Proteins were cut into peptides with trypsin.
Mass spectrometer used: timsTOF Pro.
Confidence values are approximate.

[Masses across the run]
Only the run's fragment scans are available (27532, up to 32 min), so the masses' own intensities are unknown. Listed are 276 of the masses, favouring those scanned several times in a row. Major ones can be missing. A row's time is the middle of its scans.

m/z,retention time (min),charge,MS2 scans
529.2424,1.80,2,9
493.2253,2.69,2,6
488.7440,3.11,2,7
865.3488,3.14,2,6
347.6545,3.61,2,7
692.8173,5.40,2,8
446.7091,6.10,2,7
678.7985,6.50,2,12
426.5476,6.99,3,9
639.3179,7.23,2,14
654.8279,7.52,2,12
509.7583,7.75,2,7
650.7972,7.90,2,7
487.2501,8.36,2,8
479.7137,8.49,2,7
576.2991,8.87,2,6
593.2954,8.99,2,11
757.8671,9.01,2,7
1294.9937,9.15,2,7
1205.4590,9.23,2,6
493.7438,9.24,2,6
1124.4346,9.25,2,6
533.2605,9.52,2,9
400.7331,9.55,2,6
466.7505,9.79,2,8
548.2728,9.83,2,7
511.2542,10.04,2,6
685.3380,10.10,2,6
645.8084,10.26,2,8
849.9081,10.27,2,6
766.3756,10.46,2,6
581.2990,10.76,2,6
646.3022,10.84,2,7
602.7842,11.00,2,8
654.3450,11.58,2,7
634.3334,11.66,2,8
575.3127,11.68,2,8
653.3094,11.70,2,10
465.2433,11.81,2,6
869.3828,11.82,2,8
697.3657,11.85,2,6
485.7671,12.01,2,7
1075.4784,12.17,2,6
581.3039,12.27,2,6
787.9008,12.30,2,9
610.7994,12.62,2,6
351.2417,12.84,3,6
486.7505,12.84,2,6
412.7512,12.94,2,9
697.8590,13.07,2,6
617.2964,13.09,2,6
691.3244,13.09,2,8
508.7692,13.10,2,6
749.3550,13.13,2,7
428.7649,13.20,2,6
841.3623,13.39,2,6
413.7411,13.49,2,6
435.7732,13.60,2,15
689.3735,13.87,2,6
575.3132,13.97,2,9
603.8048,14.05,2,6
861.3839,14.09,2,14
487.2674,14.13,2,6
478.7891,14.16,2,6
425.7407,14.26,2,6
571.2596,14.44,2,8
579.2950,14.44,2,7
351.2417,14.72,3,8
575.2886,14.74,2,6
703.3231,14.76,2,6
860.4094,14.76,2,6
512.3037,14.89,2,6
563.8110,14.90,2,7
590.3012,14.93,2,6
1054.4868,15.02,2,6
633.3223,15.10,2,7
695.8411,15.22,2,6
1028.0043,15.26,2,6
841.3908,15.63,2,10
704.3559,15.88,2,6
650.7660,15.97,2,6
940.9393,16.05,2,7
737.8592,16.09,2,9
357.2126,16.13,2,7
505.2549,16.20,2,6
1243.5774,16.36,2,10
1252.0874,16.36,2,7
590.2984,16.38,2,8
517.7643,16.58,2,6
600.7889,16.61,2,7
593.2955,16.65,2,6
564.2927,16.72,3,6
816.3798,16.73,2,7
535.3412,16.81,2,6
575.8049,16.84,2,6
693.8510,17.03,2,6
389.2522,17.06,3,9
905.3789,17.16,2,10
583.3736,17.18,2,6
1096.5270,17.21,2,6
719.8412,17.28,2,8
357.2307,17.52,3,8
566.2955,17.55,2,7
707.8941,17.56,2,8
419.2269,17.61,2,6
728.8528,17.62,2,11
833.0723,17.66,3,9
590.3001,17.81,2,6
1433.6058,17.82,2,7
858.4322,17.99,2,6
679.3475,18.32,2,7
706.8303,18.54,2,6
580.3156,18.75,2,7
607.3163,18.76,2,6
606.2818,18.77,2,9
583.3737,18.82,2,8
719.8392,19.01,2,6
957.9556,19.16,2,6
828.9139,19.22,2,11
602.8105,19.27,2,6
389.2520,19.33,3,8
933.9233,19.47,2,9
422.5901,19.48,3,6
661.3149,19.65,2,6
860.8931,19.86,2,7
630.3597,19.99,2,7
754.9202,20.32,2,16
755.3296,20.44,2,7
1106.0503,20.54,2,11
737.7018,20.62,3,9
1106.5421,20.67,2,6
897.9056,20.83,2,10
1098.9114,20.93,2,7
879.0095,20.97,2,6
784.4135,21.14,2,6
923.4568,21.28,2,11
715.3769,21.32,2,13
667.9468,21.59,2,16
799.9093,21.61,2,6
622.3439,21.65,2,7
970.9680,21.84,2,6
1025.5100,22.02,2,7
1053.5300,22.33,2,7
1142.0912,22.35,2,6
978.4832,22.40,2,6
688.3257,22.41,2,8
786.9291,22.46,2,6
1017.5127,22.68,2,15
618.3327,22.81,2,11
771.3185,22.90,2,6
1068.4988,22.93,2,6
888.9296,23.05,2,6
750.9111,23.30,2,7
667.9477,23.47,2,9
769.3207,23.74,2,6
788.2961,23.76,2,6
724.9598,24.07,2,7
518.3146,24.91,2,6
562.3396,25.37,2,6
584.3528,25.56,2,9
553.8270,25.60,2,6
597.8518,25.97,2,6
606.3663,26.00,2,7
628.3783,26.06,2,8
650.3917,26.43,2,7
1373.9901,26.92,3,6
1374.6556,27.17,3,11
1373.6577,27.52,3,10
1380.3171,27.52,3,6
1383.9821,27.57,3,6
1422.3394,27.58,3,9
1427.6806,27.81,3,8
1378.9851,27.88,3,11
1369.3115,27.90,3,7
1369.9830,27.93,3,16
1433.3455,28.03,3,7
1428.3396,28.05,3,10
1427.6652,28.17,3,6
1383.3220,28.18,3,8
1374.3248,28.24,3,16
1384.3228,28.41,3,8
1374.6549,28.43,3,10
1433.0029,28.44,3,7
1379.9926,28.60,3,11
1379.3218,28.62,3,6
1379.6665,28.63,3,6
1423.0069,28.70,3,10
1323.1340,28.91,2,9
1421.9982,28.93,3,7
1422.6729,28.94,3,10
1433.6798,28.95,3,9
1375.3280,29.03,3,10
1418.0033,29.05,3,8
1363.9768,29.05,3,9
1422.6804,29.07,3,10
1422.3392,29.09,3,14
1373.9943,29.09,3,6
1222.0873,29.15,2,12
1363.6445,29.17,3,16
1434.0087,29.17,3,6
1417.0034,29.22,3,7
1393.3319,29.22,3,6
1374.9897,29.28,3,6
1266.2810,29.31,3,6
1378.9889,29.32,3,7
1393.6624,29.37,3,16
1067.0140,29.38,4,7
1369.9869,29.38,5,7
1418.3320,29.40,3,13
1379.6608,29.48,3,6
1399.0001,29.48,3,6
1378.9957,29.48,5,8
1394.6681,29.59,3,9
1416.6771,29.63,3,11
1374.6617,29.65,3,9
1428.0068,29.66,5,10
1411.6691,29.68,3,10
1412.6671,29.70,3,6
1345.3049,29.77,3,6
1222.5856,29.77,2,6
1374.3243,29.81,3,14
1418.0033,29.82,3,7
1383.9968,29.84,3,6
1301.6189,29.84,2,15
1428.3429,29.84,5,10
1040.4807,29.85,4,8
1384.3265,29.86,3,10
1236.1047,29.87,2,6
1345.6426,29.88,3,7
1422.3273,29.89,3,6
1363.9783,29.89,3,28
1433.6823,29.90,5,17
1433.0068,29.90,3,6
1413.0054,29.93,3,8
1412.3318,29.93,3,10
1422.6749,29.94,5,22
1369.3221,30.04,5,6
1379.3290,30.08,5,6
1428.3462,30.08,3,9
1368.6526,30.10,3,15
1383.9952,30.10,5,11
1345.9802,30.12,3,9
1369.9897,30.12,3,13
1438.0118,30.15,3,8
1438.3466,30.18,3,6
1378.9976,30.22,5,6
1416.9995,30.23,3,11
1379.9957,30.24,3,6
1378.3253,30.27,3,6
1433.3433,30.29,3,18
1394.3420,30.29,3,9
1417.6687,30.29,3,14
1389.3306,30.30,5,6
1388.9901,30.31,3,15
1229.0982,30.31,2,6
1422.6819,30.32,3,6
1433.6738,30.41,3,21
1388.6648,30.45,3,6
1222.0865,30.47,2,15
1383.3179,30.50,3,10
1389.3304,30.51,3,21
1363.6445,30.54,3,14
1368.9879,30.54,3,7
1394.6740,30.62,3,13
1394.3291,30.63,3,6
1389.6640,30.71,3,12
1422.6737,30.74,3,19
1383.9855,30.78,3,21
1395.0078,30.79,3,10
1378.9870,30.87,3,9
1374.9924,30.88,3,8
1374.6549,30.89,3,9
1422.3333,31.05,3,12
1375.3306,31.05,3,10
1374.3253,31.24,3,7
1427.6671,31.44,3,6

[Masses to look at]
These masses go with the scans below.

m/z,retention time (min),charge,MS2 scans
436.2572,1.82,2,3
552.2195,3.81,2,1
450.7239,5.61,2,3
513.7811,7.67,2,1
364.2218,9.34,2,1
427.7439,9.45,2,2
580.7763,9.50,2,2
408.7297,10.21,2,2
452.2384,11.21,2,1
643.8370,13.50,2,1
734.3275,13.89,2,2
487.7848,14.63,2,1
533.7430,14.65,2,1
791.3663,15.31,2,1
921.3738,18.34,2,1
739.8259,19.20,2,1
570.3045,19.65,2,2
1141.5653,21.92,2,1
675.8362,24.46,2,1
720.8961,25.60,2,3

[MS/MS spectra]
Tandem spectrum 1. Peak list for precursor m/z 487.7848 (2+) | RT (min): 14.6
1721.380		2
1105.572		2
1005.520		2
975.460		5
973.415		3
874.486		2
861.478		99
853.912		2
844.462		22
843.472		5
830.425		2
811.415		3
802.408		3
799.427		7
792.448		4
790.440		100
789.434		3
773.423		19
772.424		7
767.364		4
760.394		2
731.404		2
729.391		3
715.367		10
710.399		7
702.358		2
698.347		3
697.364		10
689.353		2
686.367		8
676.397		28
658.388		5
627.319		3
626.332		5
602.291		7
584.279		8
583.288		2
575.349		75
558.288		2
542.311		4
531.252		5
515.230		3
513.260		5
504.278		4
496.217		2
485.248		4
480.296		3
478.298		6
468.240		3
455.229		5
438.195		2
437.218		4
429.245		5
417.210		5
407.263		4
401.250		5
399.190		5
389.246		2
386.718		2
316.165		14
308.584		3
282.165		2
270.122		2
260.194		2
Proposed sequence: IANTPAFIK, high, 99%
Explained peaks: 260.194: y2, 316.165: int PAF, 386.718: y7-H2O 2+, 407.263: y3, 417.210: int TPAF, 429.245: int PAFI, 478.298: y4, 575.349: y5, 658.388: y6-H2O, 676.397: y6, 697.364: b7-H2O, 698.347: b7-NH3, 715.367: b7, 772.424: y7-H2O, 790.440: y7, 843.472: y8-H2O, 861.478: y8

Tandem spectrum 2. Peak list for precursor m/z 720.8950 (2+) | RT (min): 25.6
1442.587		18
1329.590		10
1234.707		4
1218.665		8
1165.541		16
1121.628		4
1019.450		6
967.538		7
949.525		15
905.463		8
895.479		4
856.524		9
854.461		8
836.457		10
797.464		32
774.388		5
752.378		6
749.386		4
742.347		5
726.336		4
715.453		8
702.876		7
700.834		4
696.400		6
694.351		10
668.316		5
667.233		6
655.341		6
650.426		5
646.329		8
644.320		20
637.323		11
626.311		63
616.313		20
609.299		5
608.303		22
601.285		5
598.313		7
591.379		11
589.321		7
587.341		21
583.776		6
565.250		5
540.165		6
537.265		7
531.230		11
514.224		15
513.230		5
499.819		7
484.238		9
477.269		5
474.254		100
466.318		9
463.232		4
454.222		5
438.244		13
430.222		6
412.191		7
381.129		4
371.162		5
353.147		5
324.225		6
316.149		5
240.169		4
Proposed sequence: AATEGTIPLIPGIST, fairly high, 85%
Explained peaks: 324.225: int IPL, 474.254: y5, 513.230: b6-H2O, 587.341: y6, 626.311: b7-H2O, 644.320: b7, 797.464: y8, 836.457: b9-H2O, 854.461: b9, 949.525: b10-H2O, 967.538: b10, 1121.628: b12, 1234.707: b13

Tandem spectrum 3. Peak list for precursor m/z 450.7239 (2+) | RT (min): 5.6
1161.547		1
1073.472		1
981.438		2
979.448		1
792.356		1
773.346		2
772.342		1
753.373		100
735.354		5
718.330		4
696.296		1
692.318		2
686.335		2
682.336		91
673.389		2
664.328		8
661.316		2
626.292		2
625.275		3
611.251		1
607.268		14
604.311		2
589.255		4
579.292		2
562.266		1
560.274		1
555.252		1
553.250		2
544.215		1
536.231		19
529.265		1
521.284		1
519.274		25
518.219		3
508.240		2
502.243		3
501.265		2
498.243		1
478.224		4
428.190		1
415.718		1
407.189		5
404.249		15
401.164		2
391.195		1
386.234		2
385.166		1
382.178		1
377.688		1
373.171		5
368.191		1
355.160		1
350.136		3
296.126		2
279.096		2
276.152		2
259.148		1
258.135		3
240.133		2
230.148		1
Proposed sequence: FAYDKEK, high, 99%
Explained peaks: 276.152: y2, 279.096: int YD, 355.160: int DKE-H2O, 373.171: int DKE, 382.178: b3, 386.234: y3-H2O, 404.249: y3, 407.189: int YDK, 478.224: int AYDK, 501.265: y4-H2O, 502.243: y4-NH3, 519.274: y4, 536.231: int YDKE, 664.328: y5-H2O, 682.336: y5, 735.354: y6-H2O, 753.373: y6

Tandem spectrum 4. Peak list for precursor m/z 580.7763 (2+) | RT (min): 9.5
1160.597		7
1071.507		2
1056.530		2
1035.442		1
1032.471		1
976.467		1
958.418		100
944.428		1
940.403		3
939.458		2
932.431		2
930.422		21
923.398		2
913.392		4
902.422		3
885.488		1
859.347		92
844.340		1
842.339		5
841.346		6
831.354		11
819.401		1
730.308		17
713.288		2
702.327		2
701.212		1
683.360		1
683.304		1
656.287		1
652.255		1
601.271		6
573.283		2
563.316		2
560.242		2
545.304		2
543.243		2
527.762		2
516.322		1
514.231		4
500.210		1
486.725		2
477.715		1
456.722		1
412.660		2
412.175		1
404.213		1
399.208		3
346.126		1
Proposed sequence: GRGQDSEEVIA, high, 99%
Explained peaks: 399.208: b4, 514.231: b5, 601.271: b6, 713.288: b7-NH3, 730.308: b7, 831.354: a8, 841.346: b8-H2O, 842.339: b8-NH3, 859.347: b8, 930.422: a9, 940.403: b9-H2O, 958.418: b9, 1071.507: b10

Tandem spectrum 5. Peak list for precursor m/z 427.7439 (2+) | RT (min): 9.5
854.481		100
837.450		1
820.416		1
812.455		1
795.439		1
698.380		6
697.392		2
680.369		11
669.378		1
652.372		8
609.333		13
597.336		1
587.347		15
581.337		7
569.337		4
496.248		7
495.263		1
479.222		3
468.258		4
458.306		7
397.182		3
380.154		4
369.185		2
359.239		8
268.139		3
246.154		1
Proposed sequence: (pyro)-QREVLAR, high, 99%
Explained peaks: 246.154: y2, 268.139: b2, 359.239: y3, 369.185: a3, 380.154: b3-NH3, 397.182: b3, 458.306: y4, 479.222: b4-NH3, 496.248: b4, 569.337: y5-H2O, 581.337: a5, 587.347: y5, 609.333: b5, 652.372: a6, 680.369: b6, 854.481: parent

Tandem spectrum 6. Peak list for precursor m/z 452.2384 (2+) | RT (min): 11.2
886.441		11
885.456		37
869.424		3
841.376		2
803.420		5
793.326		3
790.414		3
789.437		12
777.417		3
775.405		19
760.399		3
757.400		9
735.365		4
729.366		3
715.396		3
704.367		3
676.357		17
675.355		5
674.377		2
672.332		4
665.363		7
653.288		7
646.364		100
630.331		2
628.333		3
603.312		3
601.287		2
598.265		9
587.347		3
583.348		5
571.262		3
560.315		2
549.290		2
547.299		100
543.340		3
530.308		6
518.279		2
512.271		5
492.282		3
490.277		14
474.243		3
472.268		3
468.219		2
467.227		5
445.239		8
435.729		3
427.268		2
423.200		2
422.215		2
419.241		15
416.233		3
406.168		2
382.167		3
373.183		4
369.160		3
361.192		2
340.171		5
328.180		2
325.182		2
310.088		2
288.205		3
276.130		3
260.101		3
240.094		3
Proposed sequence: QEVGAMIR, high, 99%
Explained peaks: 240.094: b2-H2O, 288.205: y2, 419.241: y3, 467.227: b5-H2O, 472.268: y4-H2O, 490.277: y4, 547.299: y5, 598.265: b6-H2O, 646.364: y6, 729.366: b7, 757.400: y7-H2O, 775.405: y7

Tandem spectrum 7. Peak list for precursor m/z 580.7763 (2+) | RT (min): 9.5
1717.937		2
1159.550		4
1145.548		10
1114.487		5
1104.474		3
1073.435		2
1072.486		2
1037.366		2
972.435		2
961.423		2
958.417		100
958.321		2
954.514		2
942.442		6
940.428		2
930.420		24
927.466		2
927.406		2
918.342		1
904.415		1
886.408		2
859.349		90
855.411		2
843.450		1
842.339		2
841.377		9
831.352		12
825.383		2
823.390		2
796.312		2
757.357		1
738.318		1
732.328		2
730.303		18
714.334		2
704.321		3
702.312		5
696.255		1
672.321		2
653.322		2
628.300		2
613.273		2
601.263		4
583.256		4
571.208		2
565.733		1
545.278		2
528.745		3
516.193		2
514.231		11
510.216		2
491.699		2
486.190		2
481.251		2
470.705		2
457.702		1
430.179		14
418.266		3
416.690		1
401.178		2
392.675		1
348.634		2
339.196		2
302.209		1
The same precursor as scan 4 and at about the same time. The peaks in common include that scan's b5, b6, b7, b8 and b9.
Proposed sequence: GRGQDSEEVIA, high, 98%
Explained peaks: 302.209: y3, 430.179: b8 2+, 470.705: b9-H2O 2+, 514.231: b5, 583.256: b6-H2O, 601.263: b6, 702.312: a7, 730.303: b7, 831.352: a8, 842.339: b8-NH3, 859.349: b8, 930.420: y9-NH3, 940.428: b9-H2O, 958.417: b9

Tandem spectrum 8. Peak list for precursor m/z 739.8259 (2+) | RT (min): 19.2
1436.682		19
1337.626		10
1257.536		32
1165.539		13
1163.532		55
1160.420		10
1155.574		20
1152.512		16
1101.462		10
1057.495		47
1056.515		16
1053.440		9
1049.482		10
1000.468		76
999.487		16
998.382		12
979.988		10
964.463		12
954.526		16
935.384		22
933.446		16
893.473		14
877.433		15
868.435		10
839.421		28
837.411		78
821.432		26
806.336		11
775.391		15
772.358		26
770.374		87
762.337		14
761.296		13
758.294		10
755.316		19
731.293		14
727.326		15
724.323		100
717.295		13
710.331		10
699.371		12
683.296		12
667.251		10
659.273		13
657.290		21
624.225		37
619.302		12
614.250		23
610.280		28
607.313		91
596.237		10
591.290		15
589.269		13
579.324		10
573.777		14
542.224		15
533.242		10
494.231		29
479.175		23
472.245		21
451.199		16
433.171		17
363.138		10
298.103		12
Proposed sequence: EADYYLNEHLPD, fairly high, 90%
Explained peaks: 298.103: b3-H2O, 479.175: b4, 494.231: int LNEH, 610.280: y5, 624.225: b5-H2O, 724.323: y6, 727.326: a6, 755.316: b6, 837.411: y7, 1000.468: y8, 1163.532: y9

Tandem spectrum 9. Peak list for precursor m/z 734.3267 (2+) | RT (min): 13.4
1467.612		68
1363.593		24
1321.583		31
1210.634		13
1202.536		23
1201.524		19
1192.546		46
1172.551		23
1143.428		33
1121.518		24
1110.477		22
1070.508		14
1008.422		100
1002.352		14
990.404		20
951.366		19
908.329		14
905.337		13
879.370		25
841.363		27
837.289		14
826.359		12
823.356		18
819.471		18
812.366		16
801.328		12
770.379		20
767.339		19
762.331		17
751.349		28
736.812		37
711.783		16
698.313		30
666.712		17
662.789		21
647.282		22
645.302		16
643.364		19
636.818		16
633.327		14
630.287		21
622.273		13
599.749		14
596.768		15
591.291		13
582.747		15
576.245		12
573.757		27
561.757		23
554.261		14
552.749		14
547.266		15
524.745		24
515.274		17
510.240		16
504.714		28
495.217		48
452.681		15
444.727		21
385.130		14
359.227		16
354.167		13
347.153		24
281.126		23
Proposed sequence: LDHEPSAEEIAEQ, high, 98%
Explained peaks: 347.153: y3, 495.217: b4, 504.714: b9 2+, 596.768: b11 2+, 879.370: b8, 990.404: b9-H2O, 1008.422: b9, 1121.518: b10, 1192.546: b11, 1321.583: b12

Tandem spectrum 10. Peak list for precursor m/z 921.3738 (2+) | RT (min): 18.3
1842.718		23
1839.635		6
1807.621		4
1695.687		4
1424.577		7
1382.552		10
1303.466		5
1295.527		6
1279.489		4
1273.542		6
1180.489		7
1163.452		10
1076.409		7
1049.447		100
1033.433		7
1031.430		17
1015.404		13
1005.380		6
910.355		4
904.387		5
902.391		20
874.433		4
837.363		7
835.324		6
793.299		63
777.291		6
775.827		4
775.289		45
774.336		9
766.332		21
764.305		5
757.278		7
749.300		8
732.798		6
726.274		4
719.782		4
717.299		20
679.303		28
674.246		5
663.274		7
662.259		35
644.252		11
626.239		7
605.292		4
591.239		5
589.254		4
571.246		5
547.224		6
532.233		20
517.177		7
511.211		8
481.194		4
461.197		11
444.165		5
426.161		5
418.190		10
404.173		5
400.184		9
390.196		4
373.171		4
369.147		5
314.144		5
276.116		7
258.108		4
Proposed sequence: SSATAEDMPDASFAGQQE, high, 99%
Explained peaks: 258.108: y2-H2O, 276.116: y2, 314.144: int GQQ, 373.171: int ATAE, 390.196: a5, 400.184: b5-H2O, 404.173: y3, 418.190: b5, 444.165: y4-NH3, 461.197: y4, 532.233: y5, 547.224: b6, 589.254: int PDASFA, 644.252: b7-H2O, 662.259: b7, 679.303: y6, 749.300: y7-NH3, 766.332: y7, 775.289: b8-H2O, 793.299: b8, 837.363: y8, 1005.380: b10, 1031.430: y10-H2O, 1049.447: y10, 1076.409: b11, 1163.452: b12, 1180.489: y11, 1295.527: y12, 1424.577: y13

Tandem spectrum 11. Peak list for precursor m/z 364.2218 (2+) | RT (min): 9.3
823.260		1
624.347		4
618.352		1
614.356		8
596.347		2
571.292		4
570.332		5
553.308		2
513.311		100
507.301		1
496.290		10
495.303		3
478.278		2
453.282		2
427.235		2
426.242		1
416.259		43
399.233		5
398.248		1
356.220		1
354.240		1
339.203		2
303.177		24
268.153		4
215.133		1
Proposed sequence: LTPIGAR, fairly high, 90%
Explained peaks: 303.177: y3, 339.203: int PIGA, 398.248: y4-H2O, 399.233: y4-NH3, 416.259: y4, 496.290: y5-NH3, 513.311: y5, 596.347: y6-H2O, 614.356: y6

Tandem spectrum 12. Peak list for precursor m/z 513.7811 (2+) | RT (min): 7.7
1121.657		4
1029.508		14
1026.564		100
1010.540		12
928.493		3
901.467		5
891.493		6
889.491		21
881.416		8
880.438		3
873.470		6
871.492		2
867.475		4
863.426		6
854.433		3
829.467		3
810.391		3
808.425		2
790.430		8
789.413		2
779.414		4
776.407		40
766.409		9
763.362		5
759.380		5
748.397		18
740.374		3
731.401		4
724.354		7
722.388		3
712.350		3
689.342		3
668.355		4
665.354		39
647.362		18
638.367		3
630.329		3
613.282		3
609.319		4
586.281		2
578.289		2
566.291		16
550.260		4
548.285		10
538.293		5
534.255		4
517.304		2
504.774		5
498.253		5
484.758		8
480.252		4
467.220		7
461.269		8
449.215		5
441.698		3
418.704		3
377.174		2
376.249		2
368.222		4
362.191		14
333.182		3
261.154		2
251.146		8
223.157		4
Proposed sequence: HLESVVTNK, high, 99%
Explained peaks: 223.157: a2, 251.146: b2, 261.154: y2, 333.182: b6 2+, 449.215: b4-H2O, 461.269: y4, 467.220: b4, 504.774: parent-H2O 2+, 538.293: a5, 548.285: b5-H2O, 566.291: b5, 630.329: y6-NH3, 647.362: y6, 665.354: b6, 748.397: b7-H2O, 759.380: y7-NH3, 766.409: b7, 776.407: y7, 863.426: b8-NH3, 871.492: y8-H2O, 880.438: b8, 889.491: y8

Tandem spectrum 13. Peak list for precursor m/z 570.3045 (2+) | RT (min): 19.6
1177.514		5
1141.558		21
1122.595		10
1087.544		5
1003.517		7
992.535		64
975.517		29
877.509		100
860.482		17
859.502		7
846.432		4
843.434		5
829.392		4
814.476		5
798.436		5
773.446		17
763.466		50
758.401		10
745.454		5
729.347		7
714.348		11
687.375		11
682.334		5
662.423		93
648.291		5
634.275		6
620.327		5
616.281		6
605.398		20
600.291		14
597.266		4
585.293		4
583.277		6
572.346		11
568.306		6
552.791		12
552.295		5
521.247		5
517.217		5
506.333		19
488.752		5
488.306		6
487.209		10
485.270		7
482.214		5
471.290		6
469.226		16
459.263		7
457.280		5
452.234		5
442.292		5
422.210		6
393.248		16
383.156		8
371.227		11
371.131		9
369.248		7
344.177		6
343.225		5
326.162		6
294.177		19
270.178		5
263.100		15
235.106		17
Proposed sequence: FDNTGVIVFK, high, 99%
Explained peaks: 235.106: a2, 263.100: b2, 270.178: int GVI, 294.177: y2, 369.248: int GVIV, 371.227: int TGVI, 393.248: y3, 506.333: y4, 605.398: y5, 634.275: b6, 662.423: y6, 729.347: b7-H2O, 745.454: y7-H2O, 763.466: y7, 846.432: b8, 859.502: y8-H2O, 860.482: y8-NH3, 877.509: y8, 975.517: y9-NH3, 992.535: y9

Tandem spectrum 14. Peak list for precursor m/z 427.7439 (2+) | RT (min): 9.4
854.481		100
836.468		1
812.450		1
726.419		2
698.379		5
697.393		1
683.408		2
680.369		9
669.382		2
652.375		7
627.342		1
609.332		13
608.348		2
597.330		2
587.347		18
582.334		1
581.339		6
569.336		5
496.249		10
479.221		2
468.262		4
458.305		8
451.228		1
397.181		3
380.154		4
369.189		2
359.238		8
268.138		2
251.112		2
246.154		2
The same precursor as scan 5 and at about the same time. Recurring here: scan 5's b3, b4, b5, b6, y2, y3, y4 and y5.
Proposed sequence: (pyro)-QREVLAR, high, 99%
Explained peaks: 246.154: y2, 251.112: b2-NH3, 268.138: b2, 359.238: y3, 369.189: a3, 380.154: b3-NH3, 397.181: b3, 458.305: y4, 479.221: b4-NH3, 496.249: b4, 569.336: y5-H2O, 581.339: a5, 587.347: y5, 609.332: b5, 652.375: a6, 680.369: b6, 726.419: y6-NH3, 854.481: parent

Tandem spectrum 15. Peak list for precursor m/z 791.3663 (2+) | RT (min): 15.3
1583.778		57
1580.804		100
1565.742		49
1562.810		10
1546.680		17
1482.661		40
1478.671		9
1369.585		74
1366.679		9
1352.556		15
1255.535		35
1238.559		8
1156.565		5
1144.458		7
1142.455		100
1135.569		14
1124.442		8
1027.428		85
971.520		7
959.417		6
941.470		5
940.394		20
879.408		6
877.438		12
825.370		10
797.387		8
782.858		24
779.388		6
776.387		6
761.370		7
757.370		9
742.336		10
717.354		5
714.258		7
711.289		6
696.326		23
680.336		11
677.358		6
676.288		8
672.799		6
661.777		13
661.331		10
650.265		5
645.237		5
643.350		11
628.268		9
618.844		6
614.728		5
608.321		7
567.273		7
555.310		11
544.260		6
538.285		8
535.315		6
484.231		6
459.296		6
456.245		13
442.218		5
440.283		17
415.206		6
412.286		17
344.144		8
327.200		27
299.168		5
Proposed sequence: VLNLDSDEEQTYR, high, 99%
Explained peaks: 327.200: b3, 412.286: a4, 440.283: b4, 456.245: int LNLD, 538.285: b5-NH3, 555.310: b5, 628.268: y10 2+, 676.288: y11-H2O 2+, 696.326: y5, 757.370: b7, 782.858: parent-NH3 2+, 825.370: y6, 940.394: y7, 1027.428: y8, 1124.442: y9-H2O, 1142.455: y9, 1255.535: y10, 1352.556: y11-NH3, 1369.585: y11, 1482.661: y12

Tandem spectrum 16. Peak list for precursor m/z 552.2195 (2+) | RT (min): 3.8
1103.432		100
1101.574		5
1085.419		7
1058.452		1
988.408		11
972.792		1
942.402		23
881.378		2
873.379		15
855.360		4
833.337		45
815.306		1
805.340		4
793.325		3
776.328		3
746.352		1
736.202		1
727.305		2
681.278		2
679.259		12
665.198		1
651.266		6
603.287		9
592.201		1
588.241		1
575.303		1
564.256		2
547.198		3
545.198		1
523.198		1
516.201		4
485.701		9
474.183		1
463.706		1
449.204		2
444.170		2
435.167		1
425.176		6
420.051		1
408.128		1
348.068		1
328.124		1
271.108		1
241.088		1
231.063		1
Proposed sequence: DDERYPGHD, high, 99%
Explained peaks: 231.063: b2, 271.108: y2, 328.124: y3, 425.176: y4, 485.701: b8 2+, 516.201: b4, 588.241: y5, 651.266: a5, 679.259: b5, 727.305: y6-NH3, 776.328: b6, 805.340: a7, 833.337: b7, 855.360: y7-H2O, 873.379: y7, 988.408: y8, 1103.432: parent

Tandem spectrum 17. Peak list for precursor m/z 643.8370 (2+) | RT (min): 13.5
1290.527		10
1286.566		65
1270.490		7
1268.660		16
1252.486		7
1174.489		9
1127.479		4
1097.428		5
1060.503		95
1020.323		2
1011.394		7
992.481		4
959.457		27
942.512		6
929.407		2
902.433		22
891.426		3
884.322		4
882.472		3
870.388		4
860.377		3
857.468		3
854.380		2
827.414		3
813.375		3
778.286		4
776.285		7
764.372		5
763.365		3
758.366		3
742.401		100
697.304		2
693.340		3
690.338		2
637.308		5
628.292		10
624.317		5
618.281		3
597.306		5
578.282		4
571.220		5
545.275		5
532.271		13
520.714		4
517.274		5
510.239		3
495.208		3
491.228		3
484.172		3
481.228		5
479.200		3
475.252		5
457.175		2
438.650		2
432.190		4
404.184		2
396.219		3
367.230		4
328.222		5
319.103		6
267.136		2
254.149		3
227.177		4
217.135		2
Proposed sequence: LITGC(cam)PIGGAAEK, high, 99%
Explained peaks: 227.177: b2, 328.222: b3, 367.230: b4-H2O, 432.190: int ITGC(cam), 475.252: y5, 532.271: y6, 545.275: b5, 624.317: b6-H2O, 742.401: y8, 902.433: y9, 959.457: y10, 1060.503: y11

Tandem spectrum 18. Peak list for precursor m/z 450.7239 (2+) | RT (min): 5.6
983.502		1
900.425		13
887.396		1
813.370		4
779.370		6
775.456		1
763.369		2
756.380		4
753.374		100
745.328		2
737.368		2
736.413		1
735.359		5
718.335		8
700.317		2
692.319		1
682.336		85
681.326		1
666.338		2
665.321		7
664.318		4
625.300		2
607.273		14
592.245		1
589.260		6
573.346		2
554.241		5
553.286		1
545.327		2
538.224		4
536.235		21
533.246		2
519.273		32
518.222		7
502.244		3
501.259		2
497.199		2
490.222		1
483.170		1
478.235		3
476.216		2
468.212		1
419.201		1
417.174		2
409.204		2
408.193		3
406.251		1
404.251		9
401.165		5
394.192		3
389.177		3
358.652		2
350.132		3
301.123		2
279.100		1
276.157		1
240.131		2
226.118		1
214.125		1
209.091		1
The same precursor as scan 3 and at about the same time. Shared peaks include that scan's y2, y3, y4, y5 and y6.
Proposed sequence: FAYDKEK, high, 99%
Explained peaks: 276.157: y2, 350.132: int AYD, 404.251: y3, 497.199: b4, 501.259: y4-H2O, 502.244: y4-NH3, 519.273: y4, 536.235: int YDKE, 625.300: b5, 664.318: y5-H2O, 665.321: y5-NH3, 682.336: y5, 735.359: y6-H2O, 753.374: y6

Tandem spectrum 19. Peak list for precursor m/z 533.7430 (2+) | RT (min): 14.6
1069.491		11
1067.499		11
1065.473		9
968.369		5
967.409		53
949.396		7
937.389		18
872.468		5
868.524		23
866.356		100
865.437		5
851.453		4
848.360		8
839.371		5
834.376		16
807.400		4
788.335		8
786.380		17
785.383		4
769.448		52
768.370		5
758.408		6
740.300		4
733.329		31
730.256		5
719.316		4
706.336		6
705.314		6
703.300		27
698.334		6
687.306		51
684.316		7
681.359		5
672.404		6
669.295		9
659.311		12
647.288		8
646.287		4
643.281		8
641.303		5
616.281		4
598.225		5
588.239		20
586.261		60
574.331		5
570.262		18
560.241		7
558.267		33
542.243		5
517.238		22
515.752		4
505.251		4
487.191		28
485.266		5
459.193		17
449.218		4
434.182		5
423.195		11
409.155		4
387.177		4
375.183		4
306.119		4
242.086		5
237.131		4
Proposed sequence: VTYGEHVFD, high, 99%
Explained peaks: 423.195: int GEHV, 487.191: int YGEH, 517.238: y4, 646.287: y5, 659.311: a6, 669.295: b6-H2O, 687.306: b6, 703.300: y6, 768.370: b7-H2O, 786.380: b7, 848.360: y7-H2O, 866.356: y7, 949.396: y8-H2O, 967.409: y8

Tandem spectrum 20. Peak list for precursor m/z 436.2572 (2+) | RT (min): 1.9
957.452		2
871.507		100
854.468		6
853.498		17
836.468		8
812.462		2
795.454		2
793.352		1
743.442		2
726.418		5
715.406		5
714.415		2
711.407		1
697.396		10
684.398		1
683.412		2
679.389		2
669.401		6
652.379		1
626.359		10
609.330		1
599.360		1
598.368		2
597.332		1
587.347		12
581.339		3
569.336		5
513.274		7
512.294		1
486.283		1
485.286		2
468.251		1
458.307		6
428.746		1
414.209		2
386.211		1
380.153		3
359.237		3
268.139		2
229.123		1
Against scan 5, the neutral mass is about 17.03 Da heavier. Shared peaks include that scan's y3, y4 and y5. Shifted by that mass: scan 5's b3 to 414.209, b4 to 513.274, b5 to 626.359, b6 to 697.396.
Proposed sequence: QREVLAR, high, 99%
Explained peaks: 268.139: b2-NH3, 359.237: y3, 386.211: a3, 414.209: b3, 458.307: y4, 513.274: b4, 569.336: y5-H2O, 587.347: y5, 598.368: a5, 609.330: b5-NH3, 626.359: b5, 669.401: a6, 679.389: b6-H2O, 697.396: b6, 726.418: y6-NH3, 743.442: y6, 871.507: parent

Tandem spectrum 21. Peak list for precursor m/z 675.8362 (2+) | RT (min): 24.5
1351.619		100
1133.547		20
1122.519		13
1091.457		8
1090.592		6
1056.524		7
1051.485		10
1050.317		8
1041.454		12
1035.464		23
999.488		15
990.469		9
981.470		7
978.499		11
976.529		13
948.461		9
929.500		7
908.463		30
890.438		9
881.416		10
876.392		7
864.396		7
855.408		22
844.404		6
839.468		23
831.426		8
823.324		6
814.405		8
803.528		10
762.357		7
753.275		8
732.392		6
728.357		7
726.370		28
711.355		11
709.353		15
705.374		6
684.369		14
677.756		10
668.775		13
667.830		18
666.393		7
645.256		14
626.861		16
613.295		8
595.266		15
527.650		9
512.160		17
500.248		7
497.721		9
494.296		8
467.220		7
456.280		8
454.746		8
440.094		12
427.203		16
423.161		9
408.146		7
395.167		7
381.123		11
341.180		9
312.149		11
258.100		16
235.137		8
Proposed sequence: QAGLGGEIIC(cam)YVA, fairly high, 85%
Explained peaks: 467.220: b6-NH3, 613.295: b7, 709.353: b8-NH3, 726.370: b8, 839.468: b9, 981.470: y9, 999.488: b10, 1133.547: y11-H2O

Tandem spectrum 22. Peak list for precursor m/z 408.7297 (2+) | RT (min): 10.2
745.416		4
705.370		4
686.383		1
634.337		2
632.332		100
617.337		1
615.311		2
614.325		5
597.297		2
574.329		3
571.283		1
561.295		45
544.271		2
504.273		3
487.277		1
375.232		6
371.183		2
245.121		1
Proposed sequence: ALAGELSR, high, 99%
Explained peaks: 245.121: y2-NH3, 375.232: y3, 504.273: y4, 544.271: y5-NH3, 561.295: y5, 614.325: y6-H2O, 615.311: y6-NH3, 632.332: y6, 745.416: y7

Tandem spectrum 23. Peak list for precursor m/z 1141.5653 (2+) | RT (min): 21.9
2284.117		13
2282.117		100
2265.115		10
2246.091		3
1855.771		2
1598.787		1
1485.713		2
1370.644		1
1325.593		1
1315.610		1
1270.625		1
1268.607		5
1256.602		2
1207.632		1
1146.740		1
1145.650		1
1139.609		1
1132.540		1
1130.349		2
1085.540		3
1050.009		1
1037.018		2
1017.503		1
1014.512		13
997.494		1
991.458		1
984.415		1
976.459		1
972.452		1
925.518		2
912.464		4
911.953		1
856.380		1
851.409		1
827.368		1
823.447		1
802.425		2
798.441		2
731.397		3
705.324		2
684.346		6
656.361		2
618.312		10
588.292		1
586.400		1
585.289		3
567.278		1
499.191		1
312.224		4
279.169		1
Proposed sequence: LAVADDVIDNNGAPDAIASDVAR, fairly high, 90%
Explained peaks: 567.278: b6-H2O, 585.289: b6, 618.312: y6, 684.346: b7, 731.397: y7, 802.425: y8, 912.464: b9, 991.458: y20-NH3 2+, 997.494: y10-NH3, 1014.512: y10, 1085.540: y11, 1132.540: parent-H2O 2+, 1256.602: y13, 1268.607: b13, 1370.644: y14, 1485.713: y15, 1598.787: y16, 2282.117: parent

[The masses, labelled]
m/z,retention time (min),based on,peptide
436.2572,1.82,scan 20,QREVLAR
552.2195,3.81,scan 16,DDERYPGHD
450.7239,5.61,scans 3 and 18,FAYDKEK
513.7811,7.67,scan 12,HLESVVTNK
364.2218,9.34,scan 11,LTPIGAR
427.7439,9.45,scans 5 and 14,(pyro)-QREVLAR
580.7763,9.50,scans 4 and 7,GRGQDSEEVIA
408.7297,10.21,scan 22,ALAGELSR
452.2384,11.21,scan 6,QEVGAMIR
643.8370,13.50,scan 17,LITGC(cam)PIGGAAEK
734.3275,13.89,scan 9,LDHEPSAEEIAEQ
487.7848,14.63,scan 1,IANTPAFIK
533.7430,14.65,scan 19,VTYGEHVFD
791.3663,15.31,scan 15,VLNLDSDEEQTYR
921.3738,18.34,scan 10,SSATAEDMPDASFAGQQE
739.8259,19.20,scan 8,EADYYLNEHLPD
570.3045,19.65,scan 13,FDNTGVIVFK
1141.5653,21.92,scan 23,LAVADDVIDNNGAPDAIASDVAR
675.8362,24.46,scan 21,QAGLGGEIIC(cam)YVA
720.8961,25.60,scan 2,AATEGTIPLIPGIST